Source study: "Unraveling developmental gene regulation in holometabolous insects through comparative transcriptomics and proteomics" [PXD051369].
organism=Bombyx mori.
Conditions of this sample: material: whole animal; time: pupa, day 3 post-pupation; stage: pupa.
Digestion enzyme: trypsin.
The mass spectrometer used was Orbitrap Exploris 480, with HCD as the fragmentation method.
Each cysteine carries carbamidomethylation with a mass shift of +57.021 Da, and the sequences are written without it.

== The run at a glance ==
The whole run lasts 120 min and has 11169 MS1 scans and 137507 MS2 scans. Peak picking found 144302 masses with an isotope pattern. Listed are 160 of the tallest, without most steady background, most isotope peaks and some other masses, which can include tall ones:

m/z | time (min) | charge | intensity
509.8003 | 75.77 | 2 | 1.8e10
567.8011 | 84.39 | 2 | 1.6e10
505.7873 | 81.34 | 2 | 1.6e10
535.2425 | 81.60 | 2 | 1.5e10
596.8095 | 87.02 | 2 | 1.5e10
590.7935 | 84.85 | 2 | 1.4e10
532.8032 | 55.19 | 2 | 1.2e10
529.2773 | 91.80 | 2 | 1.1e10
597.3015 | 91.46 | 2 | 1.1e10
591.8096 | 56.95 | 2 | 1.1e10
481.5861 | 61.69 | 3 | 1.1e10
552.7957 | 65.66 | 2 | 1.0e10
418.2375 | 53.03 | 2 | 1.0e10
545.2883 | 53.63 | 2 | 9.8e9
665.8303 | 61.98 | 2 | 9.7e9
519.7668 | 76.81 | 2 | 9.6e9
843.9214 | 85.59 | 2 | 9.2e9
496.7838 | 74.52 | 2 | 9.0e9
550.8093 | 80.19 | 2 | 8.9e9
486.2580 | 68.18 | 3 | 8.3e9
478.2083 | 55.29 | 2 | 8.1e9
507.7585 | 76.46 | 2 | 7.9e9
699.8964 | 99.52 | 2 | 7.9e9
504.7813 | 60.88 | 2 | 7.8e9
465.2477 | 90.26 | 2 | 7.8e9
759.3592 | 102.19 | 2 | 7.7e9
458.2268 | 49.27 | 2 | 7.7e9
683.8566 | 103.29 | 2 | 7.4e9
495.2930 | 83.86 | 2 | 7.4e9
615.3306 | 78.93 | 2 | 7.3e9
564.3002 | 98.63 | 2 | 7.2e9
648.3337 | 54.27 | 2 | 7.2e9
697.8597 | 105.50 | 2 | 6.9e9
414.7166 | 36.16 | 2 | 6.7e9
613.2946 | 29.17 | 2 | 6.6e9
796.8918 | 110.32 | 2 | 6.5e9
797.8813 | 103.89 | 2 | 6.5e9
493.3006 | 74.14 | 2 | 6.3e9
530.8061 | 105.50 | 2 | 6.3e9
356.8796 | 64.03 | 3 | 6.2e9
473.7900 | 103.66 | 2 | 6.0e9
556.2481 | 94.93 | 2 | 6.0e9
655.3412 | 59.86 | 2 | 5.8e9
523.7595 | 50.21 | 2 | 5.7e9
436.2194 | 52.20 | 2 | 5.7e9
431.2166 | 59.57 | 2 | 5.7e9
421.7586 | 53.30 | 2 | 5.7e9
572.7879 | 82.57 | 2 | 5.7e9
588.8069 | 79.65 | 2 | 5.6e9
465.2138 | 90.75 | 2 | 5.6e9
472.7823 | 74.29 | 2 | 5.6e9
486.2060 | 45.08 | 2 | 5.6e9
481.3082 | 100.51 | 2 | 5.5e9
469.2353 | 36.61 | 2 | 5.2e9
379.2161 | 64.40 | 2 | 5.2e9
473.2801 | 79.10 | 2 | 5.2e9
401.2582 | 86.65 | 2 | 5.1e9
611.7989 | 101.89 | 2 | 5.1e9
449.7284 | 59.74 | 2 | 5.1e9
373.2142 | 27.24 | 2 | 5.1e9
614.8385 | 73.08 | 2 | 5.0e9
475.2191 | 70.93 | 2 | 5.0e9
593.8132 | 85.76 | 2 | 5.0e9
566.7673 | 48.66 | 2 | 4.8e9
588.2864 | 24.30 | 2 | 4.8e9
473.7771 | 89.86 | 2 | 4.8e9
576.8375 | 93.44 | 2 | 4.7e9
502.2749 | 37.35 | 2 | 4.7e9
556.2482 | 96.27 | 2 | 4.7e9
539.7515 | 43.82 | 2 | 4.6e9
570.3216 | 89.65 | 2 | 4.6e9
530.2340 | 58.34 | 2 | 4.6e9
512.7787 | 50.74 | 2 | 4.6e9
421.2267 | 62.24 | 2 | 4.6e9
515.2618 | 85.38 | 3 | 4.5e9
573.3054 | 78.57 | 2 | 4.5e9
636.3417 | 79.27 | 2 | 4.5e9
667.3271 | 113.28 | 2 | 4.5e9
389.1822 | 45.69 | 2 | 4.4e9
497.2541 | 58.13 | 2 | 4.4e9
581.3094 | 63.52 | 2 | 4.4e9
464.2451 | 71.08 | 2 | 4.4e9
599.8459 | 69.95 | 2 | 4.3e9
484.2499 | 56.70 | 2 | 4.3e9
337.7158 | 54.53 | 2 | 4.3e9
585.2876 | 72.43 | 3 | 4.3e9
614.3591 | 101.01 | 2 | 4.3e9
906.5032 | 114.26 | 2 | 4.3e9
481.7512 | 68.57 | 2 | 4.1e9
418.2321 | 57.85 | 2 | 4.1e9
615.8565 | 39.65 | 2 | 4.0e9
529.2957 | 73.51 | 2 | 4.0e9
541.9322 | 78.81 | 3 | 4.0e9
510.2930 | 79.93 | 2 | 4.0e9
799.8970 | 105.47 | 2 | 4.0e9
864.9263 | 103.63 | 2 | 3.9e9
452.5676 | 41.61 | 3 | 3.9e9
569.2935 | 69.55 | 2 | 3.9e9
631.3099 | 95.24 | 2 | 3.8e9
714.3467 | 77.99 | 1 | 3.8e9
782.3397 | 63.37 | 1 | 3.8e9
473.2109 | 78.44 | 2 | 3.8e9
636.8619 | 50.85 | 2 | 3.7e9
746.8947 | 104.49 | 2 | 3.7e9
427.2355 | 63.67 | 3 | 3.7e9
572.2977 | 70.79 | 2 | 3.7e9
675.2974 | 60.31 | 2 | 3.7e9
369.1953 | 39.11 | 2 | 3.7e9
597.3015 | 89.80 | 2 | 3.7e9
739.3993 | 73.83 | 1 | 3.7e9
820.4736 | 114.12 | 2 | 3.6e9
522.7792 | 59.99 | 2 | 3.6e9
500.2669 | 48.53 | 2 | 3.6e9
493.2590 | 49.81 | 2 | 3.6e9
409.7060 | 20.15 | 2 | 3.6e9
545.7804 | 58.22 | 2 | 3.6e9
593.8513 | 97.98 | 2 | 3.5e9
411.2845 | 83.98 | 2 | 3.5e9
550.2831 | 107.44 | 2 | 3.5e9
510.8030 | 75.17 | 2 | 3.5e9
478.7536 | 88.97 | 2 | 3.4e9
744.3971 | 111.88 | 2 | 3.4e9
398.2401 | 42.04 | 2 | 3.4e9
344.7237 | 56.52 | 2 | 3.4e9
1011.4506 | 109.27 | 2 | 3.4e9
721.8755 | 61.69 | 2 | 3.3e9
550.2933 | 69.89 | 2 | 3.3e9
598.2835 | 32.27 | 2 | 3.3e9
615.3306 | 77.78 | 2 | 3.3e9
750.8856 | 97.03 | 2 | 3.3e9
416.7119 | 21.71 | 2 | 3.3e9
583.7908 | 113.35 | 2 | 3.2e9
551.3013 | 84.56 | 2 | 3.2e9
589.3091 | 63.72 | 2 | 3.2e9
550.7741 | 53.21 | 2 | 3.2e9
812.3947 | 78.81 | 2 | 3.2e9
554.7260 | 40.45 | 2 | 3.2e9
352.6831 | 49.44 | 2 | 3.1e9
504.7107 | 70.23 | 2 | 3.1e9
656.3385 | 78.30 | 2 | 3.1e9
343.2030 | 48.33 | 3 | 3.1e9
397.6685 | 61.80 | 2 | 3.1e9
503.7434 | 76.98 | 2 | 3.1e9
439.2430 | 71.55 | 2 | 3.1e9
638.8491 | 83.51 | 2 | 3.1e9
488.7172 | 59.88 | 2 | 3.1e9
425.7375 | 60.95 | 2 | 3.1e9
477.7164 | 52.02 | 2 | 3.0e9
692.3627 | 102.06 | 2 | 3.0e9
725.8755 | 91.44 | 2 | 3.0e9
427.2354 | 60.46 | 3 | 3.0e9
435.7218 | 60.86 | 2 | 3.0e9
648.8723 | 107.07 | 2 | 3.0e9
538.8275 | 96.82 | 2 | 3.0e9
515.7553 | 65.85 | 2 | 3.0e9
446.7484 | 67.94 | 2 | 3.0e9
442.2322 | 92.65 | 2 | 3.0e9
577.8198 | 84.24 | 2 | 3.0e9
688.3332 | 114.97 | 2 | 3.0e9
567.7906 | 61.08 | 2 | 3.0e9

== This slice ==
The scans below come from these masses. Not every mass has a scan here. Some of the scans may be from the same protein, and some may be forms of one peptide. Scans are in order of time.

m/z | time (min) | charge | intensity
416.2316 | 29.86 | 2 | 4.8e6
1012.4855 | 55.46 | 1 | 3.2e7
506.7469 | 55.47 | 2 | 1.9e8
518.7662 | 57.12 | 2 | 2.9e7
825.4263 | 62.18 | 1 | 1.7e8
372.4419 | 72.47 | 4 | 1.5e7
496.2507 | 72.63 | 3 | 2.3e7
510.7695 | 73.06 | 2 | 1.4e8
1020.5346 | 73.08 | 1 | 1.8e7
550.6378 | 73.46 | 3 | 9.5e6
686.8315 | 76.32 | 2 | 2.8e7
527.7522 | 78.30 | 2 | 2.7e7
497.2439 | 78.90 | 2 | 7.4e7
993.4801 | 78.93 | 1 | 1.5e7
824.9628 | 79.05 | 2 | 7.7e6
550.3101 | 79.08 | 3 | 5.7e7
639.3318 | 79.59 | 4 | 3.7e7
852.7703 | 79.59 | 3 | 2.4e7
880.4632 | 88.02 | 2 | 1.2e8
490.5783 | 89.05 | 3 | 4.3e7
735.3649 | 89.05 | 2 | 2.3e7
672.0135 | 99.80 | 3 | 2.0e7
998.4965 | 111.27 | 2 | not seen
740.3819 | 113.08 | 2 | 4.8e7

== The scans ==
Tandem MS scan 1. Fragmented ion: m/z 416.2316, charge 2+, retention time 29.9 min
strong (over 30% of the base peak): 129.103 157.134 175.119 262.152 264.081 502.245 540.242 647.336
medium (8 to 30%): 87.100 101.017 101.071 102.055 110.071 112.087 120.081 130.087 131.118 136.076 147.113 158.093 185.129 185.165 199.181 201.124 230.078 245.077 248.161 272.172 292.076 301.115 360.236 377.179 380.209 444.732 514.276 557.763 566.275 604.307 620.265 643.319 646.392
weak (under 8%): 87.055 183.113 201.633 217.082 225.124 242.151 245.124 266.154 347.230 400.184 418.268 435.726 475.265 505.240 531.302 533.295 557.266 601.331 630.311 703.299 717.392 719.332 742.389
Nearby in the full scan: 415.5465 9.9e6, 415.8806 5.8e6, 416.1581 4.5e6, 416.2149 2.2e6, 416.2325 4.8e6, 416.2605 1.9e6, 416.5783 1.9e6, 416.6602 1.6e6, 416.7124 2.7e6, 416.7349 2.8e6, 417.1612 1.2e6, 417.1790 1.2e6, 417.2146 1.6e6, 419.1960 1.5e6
Annotation: 157.134 a2, 129.103 y1-H2O, 647.336 y6, 147.113 y1, 248.161 y2, 130.087 y1-NH3, 185.129 b2, 201.124 y4-NH3^2+, 533.295 y5, 418.268 y4, 87.055 Imm-N, 630.311 y6-NH3, 347.230 y3
Call: AINDAVTK
Reliability: 99%

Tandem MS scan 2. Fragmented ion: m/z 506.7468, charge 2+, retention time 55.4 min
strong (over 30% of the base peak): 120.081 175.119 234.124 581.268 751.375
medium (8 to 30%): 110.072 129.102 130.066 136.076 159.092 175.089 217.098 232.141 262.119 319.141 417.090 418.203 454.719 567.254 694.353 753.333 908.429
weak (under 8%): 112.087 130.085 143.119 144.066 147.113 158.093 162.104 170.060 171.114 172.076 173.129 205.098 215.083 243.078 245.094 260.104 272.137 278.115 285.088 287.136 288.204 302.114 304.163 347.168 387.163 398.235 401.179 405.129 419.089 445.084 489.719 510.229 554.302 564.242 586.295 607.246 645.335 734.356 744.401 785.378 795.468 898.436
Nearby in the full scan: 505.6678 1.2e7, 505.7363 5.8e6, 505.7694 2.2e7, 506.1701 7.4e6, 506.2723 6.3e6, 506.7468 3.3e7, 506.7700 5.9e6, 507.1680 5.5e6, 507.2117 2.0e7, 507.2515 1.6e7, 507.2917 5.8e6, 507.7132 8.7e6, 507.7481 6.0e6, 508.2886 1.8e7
Annotation: 751.375 y6, 120.081 Imm-F, 234.124 a2, 581.268 y4, 175.119 y1, 694.353 y5, 136.076 Imm-Y, 262.119 b2, 418.203 y3, 319.141 b3, 245.094 b2-NH3, 143.119 internal-GL-CO, 401.179 y3-NH3, 898.436 y7, 112.087 Imm-R-NH3, 158.093 y1-NH3, 564.242 y4-NH3, 287.136 y2-NH3, 302.114 b3-NH3, 171.114 internal-GL, 304.163 y2, 278.115 internal-YN, 205.098 internal-FG
Call: NFGLYNER
Reliability: 99%

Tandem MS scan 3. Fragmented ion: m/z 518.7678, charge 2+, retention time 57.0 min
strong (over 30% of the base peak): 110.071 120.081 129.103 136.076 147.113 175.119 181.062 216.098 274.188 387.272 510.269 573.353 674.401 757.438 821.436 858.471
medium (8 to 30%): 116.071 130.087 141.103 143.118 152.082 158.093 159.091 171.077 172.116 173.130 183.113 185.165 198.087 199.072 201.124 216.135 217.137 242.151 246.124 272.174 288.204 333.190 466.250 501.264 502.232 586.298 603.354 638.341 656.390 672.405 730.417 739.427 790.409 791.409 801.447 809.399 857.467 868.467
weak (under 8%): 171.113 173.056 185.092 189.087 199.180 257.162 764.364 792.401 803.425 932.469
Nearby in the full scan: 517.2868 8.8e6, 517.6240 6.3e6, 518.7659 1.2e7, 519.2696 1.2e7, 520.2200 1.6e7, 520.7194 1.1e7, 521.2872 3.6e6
Annotation: 757.438 y6-CH4SO, 175.119 y1, 674.401 y5, 216.098 b2, 821.436 y6, 573.353 y4, 387.272 y3, 274.188 y2, 159.091 Imm-W, 158.093 y1-NH3, 656.390 y5-H2O, 199.072 b2-NH3, 466.250 y7-H2O^2+, 198.087 b2-H2O, 803.425 y6-H2O, 932.469 y7-NH3, 257.162 y2-NH3
Call: SQM[Oxidation]TWIVR
Reliability: 99%

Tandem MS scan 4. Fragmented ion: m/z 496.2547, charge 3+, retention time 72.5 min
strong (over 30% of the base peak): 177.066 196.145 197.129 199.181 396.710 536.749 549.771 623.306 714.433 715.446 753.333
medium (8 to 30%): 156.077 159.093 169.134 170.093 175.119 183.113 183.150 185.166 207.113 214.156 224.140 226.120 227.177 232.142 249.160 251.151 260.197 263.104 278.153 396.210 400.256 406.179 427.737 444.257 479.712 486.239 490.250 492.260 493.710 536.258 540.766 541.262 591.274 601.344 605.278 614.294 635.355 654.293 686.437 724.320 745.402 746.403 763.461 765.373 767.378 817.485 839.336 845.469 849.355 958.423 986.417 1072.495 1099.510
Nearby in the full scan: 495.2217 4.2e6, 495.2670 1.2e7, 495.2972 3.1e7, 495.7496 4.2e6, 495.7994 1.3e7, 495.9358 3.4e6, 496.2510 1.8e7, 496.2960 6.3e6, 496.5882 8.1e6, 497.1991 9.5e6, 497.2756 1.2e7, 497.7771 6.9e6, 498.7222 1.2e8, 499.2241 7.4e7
Annotation: 549.771 y8^2+, 623.306 y9^2+, 536.749 b8-H2O^2+, 224.140 b2-H2O, 214.156 a2, 260.197 y2, 605.278 b9-H2O^2+, 492.260 y7^2+, 490.250 precursor-H2O^3+, 159.093 Imm-W, 614.294 y9-H2O^2+, 486.239 b4-H2O, 1072.495 b8-H2O, 427.737 y6^2+, 541.262 y8-NH3^2+, 540.766 y8-H2O^2+
Call: QLFDEWRDHIK
Reliability: 99%

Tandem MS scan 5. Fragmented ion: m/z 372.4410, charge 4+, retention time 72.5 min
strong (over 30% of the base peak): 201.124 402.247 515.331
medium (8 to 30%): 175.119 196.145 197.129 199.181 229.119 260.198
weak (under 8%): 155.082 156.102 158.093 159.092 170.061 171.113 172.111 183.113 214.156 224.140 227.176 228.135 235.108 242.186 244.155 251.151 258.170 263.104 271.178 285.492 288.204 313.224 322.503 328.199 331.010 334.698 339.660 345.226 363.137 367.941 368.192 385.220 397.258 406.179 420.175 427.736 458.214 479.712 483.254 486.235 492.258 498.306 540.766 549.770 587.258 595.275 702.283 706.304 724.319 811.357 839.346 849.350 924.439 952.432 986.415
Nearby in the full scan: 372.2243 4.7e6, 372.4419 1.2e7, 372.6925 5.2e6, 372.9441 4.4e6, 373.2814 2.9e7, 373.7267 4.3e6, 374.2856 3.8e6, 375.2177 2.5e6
Same neutral mass as scan 4, in a different charge state and at about the same time. Shared peaks include scan 4's y2, y6^2+, y7^2+ and y8^2+.
Annotation: 260.198 y2, 549.770 y8^2+, 224.140 b2-H2O, 486.235 b4-H2O, 427.736 y6^2+, 159.092 Imm-W, 492.258 y7^2+, 483.254 y7-H2O^2+, 397.258 y3, 214.156 a2, 368.192 precursor-NH3^4+, 540.766 y8-H2O^2+, 334.698 y5^2+, 285.492 y6^3+, 242.186 y2-H2O, 367.941 precursor-H2O^4+
Call: QLFDEWRDHIK
Reliability: 90%

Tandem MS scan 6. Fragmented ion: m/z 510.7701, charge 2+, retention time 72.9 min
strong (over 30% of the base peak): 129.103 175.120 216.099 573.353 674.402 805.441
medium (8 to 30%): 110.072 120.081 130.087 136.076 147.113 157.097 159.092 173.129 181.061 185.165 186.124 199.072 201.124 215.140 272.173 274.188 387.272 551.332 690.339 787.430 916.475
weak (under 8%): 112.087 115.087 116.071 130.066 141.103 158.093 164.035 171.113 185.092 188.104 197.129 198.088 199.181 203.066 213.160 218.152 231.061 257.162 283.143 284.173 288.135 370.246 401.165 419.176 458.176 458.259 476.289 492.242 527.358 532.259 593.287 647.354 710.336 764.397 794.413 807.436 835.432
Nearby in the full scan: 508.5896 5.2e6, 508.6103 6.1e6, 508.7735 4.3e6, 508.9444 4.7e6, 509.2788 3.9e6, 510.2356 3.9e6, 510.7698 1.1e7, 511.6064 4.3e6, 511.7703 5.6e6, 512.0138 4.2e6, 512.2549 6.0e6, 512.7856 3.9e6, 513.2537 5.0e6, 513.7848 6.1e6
Compared with scan 3, the neutral mass is about 16.00 Da lighter. Shared peaks include that scan's b2, y1, y2, y3, y4 and y5. Moved by the same mass: that scan's y6 to 805.441.
Annotation: 805.441 y6, 216.099 b2, 674.402 y5, 175.120 y1, 573.353 y4, 916.475 y7-NH3, 387.272 y3, 159.092 Imm-W, 199.072 b2-NH3, 274.188 y2, 185.165 internal-IV-CO, 787.430 y6-H2O, 257.162 y2-NH3, 288.135 internal-TW, 158.093 y1-NH3, 401.165 internal-MTW-H2O, 419.176 internal-MTW, 188.104 a2, 112.087 Imm-R-NH3, 213.160 internal-IV, 198.088 b2-H2O, 370.246 y3-NH3, 532.259 internal-MTWI
Call: SQMTWIVR
Reliability: 99%

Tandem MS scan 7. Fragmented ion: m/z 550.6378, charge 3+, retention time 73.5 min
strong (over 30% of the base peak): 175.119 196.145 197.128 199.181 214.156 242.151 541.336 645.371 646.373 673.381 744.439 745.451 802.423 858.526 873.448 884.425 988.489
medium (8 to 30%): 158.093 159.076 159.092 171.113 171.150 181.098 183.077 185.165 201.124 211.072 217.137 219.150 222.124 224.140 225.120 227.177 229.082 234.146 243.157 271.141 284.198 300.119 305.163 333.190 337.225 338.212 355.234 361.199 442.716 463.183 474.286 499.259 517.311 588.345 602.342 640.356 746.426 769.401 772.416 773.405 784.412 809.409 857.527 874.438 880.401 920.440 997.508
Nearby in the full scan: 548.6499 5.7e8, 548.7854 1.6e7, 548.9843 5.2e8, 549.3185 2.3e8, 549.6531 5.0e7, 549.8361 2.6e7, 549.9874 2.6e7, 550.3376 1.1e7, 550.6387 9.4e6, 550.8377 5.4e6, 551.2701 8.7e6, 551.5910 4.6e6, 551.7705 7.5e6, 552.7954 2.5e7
Annotation: 175.119 y1, 884.425 y8, 997.508 y9, 271.141 b3, 769.401 y7, 640.356 y6, 158.093 y1-NH3, 442.716 y8^2+, 499.259 y9^2+
Call: VGNLAVVLN[Deamidated]ESAHVAR
Reliability: 85%

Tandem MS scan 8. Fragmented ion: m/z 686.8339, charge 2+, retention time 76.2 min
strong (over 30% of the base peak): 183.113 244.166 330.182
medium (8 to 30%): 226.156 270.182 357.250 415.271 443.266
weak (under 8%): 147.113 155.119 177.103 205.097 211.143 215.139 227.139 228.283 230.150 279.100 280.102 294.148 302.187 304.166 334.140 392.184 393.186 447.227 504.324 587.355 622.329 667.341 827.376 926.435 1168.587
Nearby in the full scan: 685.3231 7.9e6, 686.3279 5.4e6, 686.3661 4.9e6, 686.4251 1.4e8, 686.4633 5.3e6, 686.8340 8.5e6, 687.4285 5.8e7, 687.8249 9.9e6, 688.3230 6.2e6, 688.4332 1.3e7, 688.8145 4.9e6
Annotation: 147.113 y1, 177.103 a2, 827.376 y7, 205.097 b2, 334.140 b3, 926.435 y8, 667.341 y6, 447.227 b4, 1168.587 y10
Call: GFELVCAQSYAK
Reliability: 90%

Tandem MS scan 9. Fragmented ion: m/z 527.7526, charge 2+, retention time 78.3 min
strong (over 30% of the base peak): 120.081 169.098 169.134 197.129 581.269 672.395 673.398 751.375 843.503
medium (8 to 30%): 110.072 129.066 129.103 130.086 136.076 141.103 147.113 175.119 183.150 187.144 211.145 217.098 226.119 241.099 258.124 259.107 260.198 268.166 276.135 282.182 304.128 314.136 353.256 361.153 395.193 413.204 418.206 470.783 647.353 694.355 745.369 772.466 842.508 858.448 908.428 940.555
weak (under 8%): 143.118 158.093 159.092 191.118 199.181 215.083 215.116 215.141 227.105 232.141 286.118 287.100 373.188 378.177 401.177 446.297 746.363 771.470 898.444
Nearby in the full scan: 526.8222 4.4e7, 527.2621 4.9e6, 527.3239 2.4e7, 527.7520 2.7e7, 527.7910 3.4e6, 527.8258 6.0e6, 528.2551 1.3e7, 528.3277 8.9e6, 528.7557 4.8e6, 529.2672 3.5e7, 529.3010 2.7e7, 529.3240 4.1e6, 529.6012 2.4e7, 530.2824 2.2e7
Against scan 2, this peptide measures about 42.01 Da heavier. The peaks in common include that scan's y1, y3, y4, y5, y6 and y7. Shifted by that mass: that scan's b2 to 304.128, b3 to 361.153.
Annotation: 120.081 Imm-F, 751.375 y6, 581.269 y4, 175.119 y1, 136.076 Imm-Y, 694.355 y5, 276.135 a2, 418.206 y3, 361.153 b3, 304.128 b2, 129.066 a1, 286.118 b2-H2O, 287.100 b2-NH3, 401.177 y3-NH3, 898.444 y7, 158.093 y1-NH3
Call: [Acetyl]-NFGLYNER
Reliability: 85%

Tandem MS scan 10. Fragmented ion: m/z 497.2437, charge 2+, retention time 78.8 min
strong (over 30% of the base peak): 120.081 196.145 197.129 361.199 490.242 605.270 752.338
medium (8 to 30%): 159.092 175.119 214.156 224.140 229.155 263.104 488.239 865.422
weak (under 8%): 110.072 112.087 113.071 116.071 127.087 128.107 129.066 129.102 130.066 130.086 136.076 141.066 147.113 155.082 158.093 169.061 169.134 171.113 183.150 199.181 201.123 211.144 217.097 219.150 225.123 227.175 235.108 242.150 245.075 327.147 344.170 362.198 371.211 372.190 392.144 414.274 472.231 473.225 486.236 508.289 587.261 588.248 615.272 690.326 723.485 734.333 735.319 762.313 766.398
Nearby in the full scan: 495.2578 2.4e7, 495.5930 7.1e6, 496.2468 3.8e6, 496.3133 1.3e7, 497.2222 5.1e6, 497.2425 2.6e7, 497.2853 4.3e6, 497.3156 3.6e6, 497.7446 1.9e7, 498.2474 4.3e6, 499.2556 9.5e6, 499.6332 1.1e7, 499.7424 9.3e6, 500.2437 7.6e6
Annotation: 120.081 Imm-F, 752.338 y5, 605.270 y4, 361.199 y2, 490.242 y3, 214.156 a2, 488.239 precursor-H2O^2+, 175.119 y1, 224.140 b2-H2O, 865.422 y6, 263.104 internal-FD, 159.092 Imm-W, 344.170 y2-NH3, 472.231 y3-H2O, 486.236 b4-H2O, 158.093 y1-NH3, 587.261 y4-H2O, 225.123 b2-NH3, 235.108 internal-FD-CO, 242.150 b2, 392.144 internal-FDE, 245.075 internal-DE, 371.211 b3-H2O, 735.319 y5-NH3, 588.248 y4-NH3, 112.087 Imm-R-NH3, 734.333 y5-H2O, 372.190 b3-NH3
Call: QLFDEWR
Reliability: 99%

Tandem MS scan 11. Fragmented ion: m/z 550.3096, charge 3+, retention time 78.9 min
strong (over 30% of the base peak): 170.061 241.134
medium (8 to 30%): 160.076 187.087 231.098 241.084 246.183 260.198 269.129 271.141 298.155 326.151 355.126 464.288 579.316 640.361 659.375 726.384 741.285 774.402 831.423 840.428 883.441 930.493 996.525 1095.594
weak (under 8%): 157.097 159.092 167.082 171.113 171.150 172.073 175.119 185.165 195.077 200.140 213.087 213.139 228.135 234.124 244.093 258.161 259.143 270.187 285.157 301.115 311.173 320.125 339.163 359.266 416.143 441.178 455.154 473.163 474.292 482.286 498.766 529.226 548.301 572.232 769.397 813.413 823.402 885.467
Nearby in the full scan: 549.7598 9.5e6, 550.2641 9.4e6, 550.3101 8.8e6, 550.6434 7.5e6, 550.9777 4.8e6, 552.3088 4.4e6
Relative to scan 7, the neutral mass is about 0.98 Da lighter. Recurring here: scan 7's b3, y1 and y7. Shifted by that mass, divided by the ion's charge: scan 7's y8 to 883.441, y9 to 996.525, y9^2+ to 498.766.
Annotation: 883.441 y8, 996.525 y9, 271.141 b3, 1095.594 y10, 769.397 y7, 175.119 y1, 157.097 b2, 498.766 y9^2+, 482.286 y4, 548.301 y10^2+
Call: VGNLAVVLNESAHVAR
Reliability: 90%

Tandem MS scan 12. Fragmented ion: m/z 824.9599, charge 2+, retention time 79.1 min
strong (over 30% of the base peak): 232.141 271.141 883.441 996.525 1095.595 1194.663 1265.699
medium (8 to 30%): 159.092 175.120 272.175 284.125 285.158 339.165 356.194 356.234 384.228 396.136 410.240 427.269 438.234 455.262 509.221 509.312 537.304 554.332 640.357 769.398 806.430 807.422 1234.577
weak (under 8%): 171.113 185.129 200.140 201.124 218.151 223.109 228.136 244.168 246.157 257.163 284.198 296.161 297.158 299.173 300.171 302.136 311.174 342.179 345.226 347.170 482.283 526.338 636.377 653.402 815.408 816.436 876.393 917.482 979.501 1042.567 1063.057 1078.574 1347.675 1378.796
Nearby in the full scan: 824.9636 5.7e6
Same neutral mass as scan 11, at another charge and at about the same time. The peaks in common include scan 11's b3, y1, y4, y7, y8, y9 and y10.
Annotation: 1095.595 y10, 1194.663 y11, 996.525 y9, 1265.699 y12, 883.441 y8, 271.141 b3, 455.262 b5, 438.234 b5-NH3, 175.120 y1, 537.304 b6-NH3, 554.332 b6, 356.194 internal-GNLA, 640.357 y6, 769.398 y7, 285.158 internal-GNL, 427.269 a5, 384.228 b4, 228.136 internal-NL, 246.157 y2, 482.283 y4, 636.377 b7-NH3, 200.140 internal-NL-CO, 979.501 y9-NH3, 345.226 y3, 171.113 internal-AV, 526.338 a6, 1378.796 y13, 185.129 internal-LA, 284.198 internal-LAV, 653.402 b7, 299.173 internal-NLA
Call: VGNLAVVLNESAHVAR
Reliability: 99%

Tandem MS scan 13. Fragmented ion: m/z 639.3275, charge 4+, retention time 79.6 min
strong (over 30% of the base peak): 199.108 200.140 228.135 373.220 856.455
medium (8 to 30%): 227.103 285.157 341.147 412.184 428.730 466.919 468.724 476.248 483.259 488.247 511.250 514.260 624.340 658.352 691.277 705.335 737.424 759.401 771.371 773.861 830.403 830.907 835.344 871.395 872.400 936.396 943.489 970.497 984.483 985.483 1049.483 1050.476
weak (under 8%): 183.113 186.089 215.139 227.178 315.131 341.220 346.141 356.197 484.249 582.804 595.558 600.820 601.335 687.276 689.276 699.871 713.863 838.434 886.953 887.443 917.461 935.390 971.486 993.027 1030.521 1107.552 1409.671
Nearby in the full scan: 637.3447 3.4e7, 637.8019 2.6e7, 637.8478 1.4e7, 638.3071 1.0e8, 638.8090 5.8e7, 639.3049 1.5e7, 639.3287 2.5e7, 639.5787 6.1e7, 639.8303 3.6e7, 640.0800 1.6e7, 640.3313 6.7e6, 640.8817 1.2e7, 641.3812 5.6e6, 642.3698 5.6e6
Annotation: 373.220 y3, 856.455 y8, 228.135 a3, 658.352 y6, 412.184 internal-APEN, 773.861 y14^2+, 428.730 y8^2+, 341.147 internal-PEN, 511.250 internal-PENAV, 759.401 y7, 943.489 y17^2+, 285.157 internal-NAV, 624.340 internal-PENAVI, 970.497 y9, 830.907 y15^2+ iso1, 705.335 y13^2+, 830.403 y15^2+, 488.247 y4, 1107.552 y10, 315.131 internal-ENA, 838.434 y8-H2O, 993.027 y18^2+, 601.335 y5, 356.197 y3-NH3, 886.953 y16^2+, 1409.671 y13
Call: SAPENAVILLHACAHNPTGIDPTR
Reliability: 99%

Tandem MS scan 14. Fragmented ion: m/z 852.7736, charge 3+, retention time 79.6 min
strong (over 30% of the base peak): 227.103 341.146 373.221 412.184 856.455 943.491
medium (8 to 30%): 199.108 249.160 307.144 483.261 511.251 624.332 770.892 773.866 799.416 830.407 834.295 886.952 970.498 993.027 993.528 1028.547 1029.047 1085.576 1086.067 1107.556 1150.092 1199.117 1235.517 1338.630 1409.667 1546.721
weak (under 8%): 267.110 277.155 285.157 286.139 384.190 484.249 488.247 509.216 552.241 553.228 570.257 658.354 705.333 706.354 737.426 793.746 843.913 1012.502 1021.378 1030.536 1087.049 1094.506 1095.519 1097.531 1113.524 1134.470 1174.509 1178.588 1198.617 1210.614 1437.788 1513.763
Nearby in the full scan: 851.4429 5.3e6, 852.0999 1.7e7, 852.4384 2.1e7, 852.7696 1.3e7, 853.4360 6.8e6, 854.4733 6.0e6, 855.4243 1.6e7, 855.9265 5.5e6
Annotation: 373.221 y3, 856.455 y8, 943.491 y17^2+, 227.103 internal-PE, 412.184 internal-APEN, 341.146 internal-PEN, 773.866 y14^2+, 993.528 y18^2+ iso1, 199.108 internal-PT, 799.416 y22^3+, 886.952 y16^2+, 970.498 y9, 993.027 y18^2+, 511.251 internal-PENAV, 830.407 y15^2+, 1085.576 y20^2+, 1338.630 y12, 1409.667 y13, 1199.117 y22^2+ iso1, 1029.047 y19^2+ iso1, 1107.556 y10, 1028.547 y19^2+, 1546.721 y14, 1150.092 y21^2+, 1198.617 y22^2+, 705.333 y13^2+, 553.228 b6-NH3, 285.157 internal-NAV, 1178.588 y11, 552.241 b6-H2O, 658.354 y6, 488.247 y4, 570.257 b6, 286.139 internal-GID
Call: SAPENAVILLHACAHNPTGIDPTR at M+2
Reliability: 99%

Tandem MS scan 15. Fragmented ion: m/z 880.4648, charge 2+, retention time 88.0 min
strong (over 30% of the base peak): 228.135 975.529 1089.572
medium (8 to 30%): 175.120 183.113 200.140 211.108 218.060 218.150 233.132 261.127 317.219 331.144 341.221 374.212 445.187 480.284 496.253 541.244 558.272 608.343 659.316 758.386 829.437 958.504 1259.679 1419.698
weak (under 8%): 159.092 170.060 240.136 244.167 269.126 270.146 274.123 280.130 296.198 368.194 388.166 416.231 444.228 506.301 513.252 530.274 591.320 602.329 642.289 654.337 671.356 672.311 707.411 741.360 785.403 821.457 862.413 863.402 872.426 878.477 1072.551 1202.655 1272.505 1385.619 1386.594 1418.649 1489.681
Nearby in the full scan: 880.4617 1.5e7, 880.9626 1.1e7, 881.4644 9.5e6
Annotation: 975.529 y9, 228.135 b2, 1089.572 y10, 1259.679 y12, 1419.698 y13, 331.144 internal-ICG, 445.187 internal-NICG, 218.150 y2, 341.221 b3, 558.272 b5, 608.343 y5, 200.140 a2, 480.284 y4, 758.386 y14-NH3^2+, 659.316 internal-PGNVQY, 317.219 y3, 211.108 b2-NH3, 218.060 internal-CG, 958.504 y9-NH3, 541.244 b5-NH3, 496.253 internal-PGNVQ, 1202.655 y11, 274.123 internal-IC, 878.477 y8, 707.411 y6, 671.356 b6, 368.194 internal-PGNV, 388.166 internal-NIC, 444.228 internal-ICGL, 785.403 b7, 269.126 internal-NPG, 1072.551 y10-NH3, 530.274 a5, 821.457 y7, 591.320 y5-NH3
Call: INICGLNPGNVQYVAK
Reliability: 99%

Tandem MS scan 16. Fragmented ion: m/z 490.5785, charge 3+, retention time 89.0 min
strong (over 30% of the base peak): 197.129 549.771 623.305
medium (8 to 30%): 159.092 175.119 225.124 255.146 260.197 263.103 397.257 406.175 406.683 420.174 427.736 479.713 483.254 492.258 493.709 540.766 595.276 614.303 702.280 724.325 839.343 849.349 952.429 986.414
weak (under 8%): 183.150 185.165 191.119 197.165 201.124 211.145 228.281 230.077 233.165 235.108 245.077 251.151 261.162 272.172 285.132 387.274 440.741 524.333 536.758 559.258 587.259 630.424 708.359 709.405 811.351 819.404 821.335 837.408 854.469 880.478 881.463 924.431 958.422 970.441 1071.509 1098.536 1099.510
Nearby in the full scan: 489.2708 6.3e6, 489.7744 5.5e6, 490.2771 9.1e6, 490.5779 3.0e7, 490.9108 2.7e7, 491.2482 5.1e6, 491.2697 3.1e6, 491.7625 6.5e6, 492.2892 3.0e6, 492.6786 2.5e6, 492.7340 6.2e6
Against scan 5, this peptide measures about 17.02 Da lighter. Shared peaks include that scan's y2, y3, y6^2+, y7^2+ and y8^2+.
Annotation: 197.129 a2, 549.771 y8^2+, 623.305 y9^2+, 492.258 y7^2+, 260.197 y2, 427.736 y6^2+, 540.766 y8-H2O^2+, 483.254 y7-H2O^2+, 263.103 internal-FD, 225.124 b2, 397.257 y3, 614.303 y9-H2O^2+, 159.092 Imm-W, 595.276 internal-WRDH, 235.108 internal-FD-CO, 233.165 internal-LF-CO, 854.469 y6, 587.259 internal-DEWR, 251.151 internal-HI, 1098.536 y8, 261.162 internal-LF, 245.077 internal-DE
Call: [Gln->pyro-Glu]-QLFDEWRDHIK
Reliability: 99%

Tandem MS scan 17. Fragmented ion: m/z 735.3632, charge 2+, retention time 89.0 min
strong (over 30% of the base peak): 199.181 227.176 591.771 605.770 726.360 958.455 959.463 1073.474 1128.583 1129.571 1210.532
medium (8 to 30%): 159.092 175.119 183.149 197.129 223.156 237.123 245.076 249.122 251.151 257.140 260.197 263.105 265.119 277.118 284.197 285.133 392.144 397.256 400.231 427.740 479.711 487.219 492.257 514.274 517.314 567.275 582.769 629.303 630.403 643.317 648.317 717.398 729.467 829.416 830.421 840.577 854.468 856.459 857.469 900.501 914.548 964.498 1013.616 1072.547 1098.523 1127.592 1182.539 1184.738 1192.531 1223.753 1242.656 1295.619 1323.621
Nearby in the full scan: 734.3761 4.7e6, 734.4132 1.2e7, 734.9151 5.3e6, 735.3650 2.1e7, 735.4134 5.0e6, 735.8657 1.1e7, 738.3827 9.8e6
The same neutral mass as scan 16, in a different charge state and at about the same time. Recurring here: scan 16's y2, y3, y6, y6^2+, y7^2+ and y8.
Annotation: 1210.532 b9, 1073.474 b8, 959.463 b7 iso1, 958.455 b7, 605.770 b9^2+, 726.360 precursor-H2O^2+, 260.197 y2, 397.256 y3, 392.144 internal-FDE, 1295.619 a10, 1182.539 a9, 492.257 y7^2+, 854.468 y6, 159.092 Imm-W, 1323.621 b10, 1098.523 y8, 1192.531 b9-H2O, 487.219 b4, 197.129 a2, 427.740 y6^2+
Call: [Gln->pyro-Glu]-QLFDEWRDHIK
Reliability: 99%
Likely interfering peptide: LLLGIESVENPQR, charge 2, m/z 734.41; its peaks: 175.119 y1, 227.176 b2, 400.231 y3, 514.274 y4, 643.317 y5, 829.416 y7

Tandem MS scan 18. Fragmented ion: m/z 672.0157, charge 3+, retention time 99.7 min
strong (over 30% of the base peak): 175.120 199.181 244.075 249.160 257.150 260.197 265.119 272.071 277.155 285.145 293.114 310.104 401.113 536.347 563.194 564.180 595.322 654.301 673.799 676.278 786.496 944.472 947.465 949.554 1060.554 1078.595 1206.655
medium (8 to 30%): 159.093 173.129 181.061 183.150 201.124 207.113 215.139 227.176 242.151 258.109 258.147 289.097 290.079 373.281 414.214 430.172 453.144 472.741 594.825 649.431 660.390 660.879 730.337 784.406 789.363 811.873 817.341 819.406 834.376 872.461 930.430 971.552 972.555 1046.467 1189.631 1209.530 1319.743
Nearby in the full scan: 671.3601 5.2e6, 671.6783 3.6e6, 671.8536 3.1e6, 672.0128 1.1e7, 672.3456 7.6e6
Annotation: 272.071 b2-NH3, 401.113 b3-NH3, 260.197 y2, 595.322 y9-NH3^2+, 676.278 b5-H2O, 1078.595 y8, 277.155 internal-YL, 536.347 y4, 199.181 internal-LI-CO, 1206.655 y9, 949.554 y7, 564.180 b4-NH3, 249.160 internal-YL-CO, 673.799 b10-H2O^2+, 293.114 internal-EY, 786.496 y6, 563.194 b4-H2O, 265.119 internal-EY-CO, 649.431 y5, 730.337 b11-H2O^2+, 242.151 internal-IQ, 1189.631 y9-NH3, 594.825 y9-H2O^2+, 789.363 b6-H2O, 414.214 internal-YHI, 453.144 internal-CEY, 258.109 internal-QE, 1209.530 b9-H2O, 1319.743 y10, 811.873 b12-H2O^2+, 289.097 b2, 1046.467 b8-H2O, 227.176 internal-LI, 290.079 internal-CE, 430.172 internal-EYH, 373.281 y3
Call: QCEYLIQEYHIYLLK at M+1
Reliability: 99%

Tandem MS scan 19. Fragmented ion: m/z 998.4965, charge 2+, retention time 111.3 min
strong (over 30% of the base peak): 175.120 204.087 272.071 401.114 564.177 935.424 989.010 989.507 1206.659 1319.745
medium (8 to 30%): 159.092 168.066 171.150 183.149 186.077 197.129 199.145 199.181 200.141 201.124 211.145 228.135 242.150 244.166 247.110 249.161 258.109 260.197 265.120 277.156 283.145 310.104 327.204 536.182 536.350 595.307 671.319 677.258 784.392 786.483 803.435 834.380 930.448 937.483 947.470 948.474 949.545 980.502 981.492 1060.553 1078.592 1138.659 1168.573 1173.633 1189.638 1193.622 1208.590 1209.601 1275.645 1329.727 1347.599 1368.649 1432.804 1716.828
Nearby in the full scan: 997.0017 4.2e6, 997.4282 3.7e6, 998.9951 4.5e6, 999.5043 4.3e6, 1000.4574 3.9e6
Annotation: 401.114 b3, 564.177 b4, 989.507 precursor-H2O^2+, 272.071 b2, 1206.659 y9, 1319.745 y10, 260.197 y2, 536.182 a4, 677.258 b5, 949.545 y7, 1078.592 y8, 1189.638 y9-NH3, 536.350 y4, 1432.804 y11, 786.483 y6, 595.307 y9-NH3^2+
Call: [Gln->pyro-Glu]-QCEYLIQEYHIYLLK
Reliability: 99%

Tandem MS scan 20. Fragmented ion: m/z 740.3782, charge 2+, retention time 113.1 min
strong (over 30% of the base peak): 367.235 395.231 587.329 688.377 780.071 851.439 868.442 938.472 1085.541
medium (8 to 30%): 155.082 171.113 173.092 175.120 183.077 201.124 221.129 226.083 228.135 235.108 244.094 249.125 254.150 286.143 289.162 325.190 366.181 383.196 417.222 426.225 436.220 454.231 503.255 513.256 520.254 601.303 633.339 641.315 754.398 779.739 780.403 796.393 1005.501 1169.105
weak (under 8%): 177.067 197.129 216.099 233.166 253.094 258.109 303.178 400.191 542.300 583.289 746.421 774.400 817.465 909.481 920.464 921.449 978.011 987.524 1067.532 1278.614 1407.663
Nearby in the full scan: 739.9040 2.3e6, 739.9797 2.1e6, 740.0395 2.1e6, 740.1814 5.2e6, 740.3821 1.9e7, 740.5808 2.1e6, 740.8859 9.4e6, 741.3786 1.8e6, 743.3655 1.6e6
Annotation: 938.472 y8, 1085.541 y9, 367.235 a4, 688.377 y6, 851.439 y7, 395.231 b4, 587.329 y5, 175.120 y1, 235.108 internal-FS, 417.222 y3, 171.113 internal-IG, 228.135 internal-LN, 254.150 a3, 426.225 y7^2+, 197.129 a2, 542.300 b5, 920.464 y8-H2O, 303.178 y2, 400.191 y3-NH3, 1067.532 y9-H2O, 921.449 y8-NH3
Call: [Gln->pyro-Glu]-QIGLFSYTGLNQR
Reliability: 90%

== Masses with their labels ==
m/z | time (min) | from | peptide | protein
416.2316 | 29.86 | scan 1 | AINDAVTK | Aspartate aminotransferase (A0A8R1WID8)
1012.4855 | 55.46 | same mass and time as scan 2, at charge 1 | NFGLYNER | Aspartate aminotransferase (A0A8R1WID8)
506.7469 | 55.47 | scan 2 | NFGLYNER | Aspartate aminotransferase (A0A8R1WID8)
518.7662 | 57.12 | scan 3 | SQM[Oxidation]TWIVR | Aspartate aminotransferase (A0A8R1WID8)
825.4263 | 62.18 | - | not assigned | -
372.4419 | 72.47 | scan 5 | QLFDEWRDHIK | Aspartate aminotransferase (A0A8R1WID8)
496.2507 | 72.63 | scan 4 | QLFDEWRDHIK | Aspartate aminotransferase (A0A8R1WID8)
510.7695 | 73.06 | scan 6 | SQMTWIVR | Aspartate aminotransferase (A0A8R1WID8)
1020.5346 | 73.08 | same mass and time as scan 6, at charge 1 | SQMTWIVR | Aspartate aminotransferase (A0A8R1WID8)
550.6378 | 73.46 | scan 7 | VGNLAVVLN[Deamidated]ESAHVAR | Aspartate aminotransferase (A0A8R1WID8)
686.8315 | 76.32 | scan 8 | GFELVCAQSYAK | Aspartate aminotransferase (A0A8R1WID8)
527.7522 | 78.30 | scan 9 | [Acetyl]-NFGLYNER | Aspartate aminotransferase (A0A8R1WID8)
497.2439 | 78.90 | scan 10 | QLFDEWR | Aspartate aminotransferase (A0A8R1WID8)
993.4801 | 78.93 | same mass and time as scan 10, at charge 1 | QLFDEWR | Aspartate aminotransferase (A0A8R1WID8)
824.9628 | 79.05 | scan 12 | VGNLAVVLNESAHVAR | Aspartate aminotransferase (A0A8R1WID8)
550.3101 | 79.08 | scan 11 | VGNLAVVLNESAHVAR | Aspartate aminotransferase (A0A8R1WID8)
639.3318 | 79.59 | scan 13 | SAPENAVILLHACAHNPTGIDPTR | Aspartate aminotransferase (A0A8R1WID8)
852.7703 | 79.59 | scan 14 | SAPENAVILLHACAHNPTGIDPTR at M+2 | Aspartate aminotransferase (A0A8R1WID8)
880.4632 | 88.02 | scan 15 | INICGLNPGNVQYVAK | Aspartate aminotransferase (A0A8R1WID8)
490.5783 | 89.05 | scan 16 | [Gln->pyro-Glu]-QLFDEWRDHIK | Aspartate aminotransferase (A0A8R1WID8)
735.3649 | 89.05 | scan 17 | [Gln->pyro-Glu]-QLFDEWRDHIK | Aspartate aminotransferase (A0A8R1WID8)
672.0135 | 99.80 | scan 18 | QCEYLIQEYHIYLLK at M+1 | Aspartate aminotransferase (A0A8R1WID8)
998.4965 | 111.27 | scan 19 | [Gln->pyro-Glu]-QCEYLIQEYHIYLLK | Aspartate aminotransferase (A0A8R1WID8)
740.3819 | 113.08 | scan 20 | [Gln->pyro-Glu]-QIGLFSYTGLNQR | Aspartate aminotransferase (A0A8R1WID8)

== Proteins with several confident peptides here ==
- Scans 1, 2, 3, 4, 5, 6, 7, 8, 9, 10, 11, 12, 13, 14, 15, 16, 17, 18, 19 and 20: 11 peptides of Aspartate aminotransferase (A0A8R1WID8). These scans cover residues 173-196, 241-276, 279-286, 308-318, 350-377 and 381-404 of its 415 residues.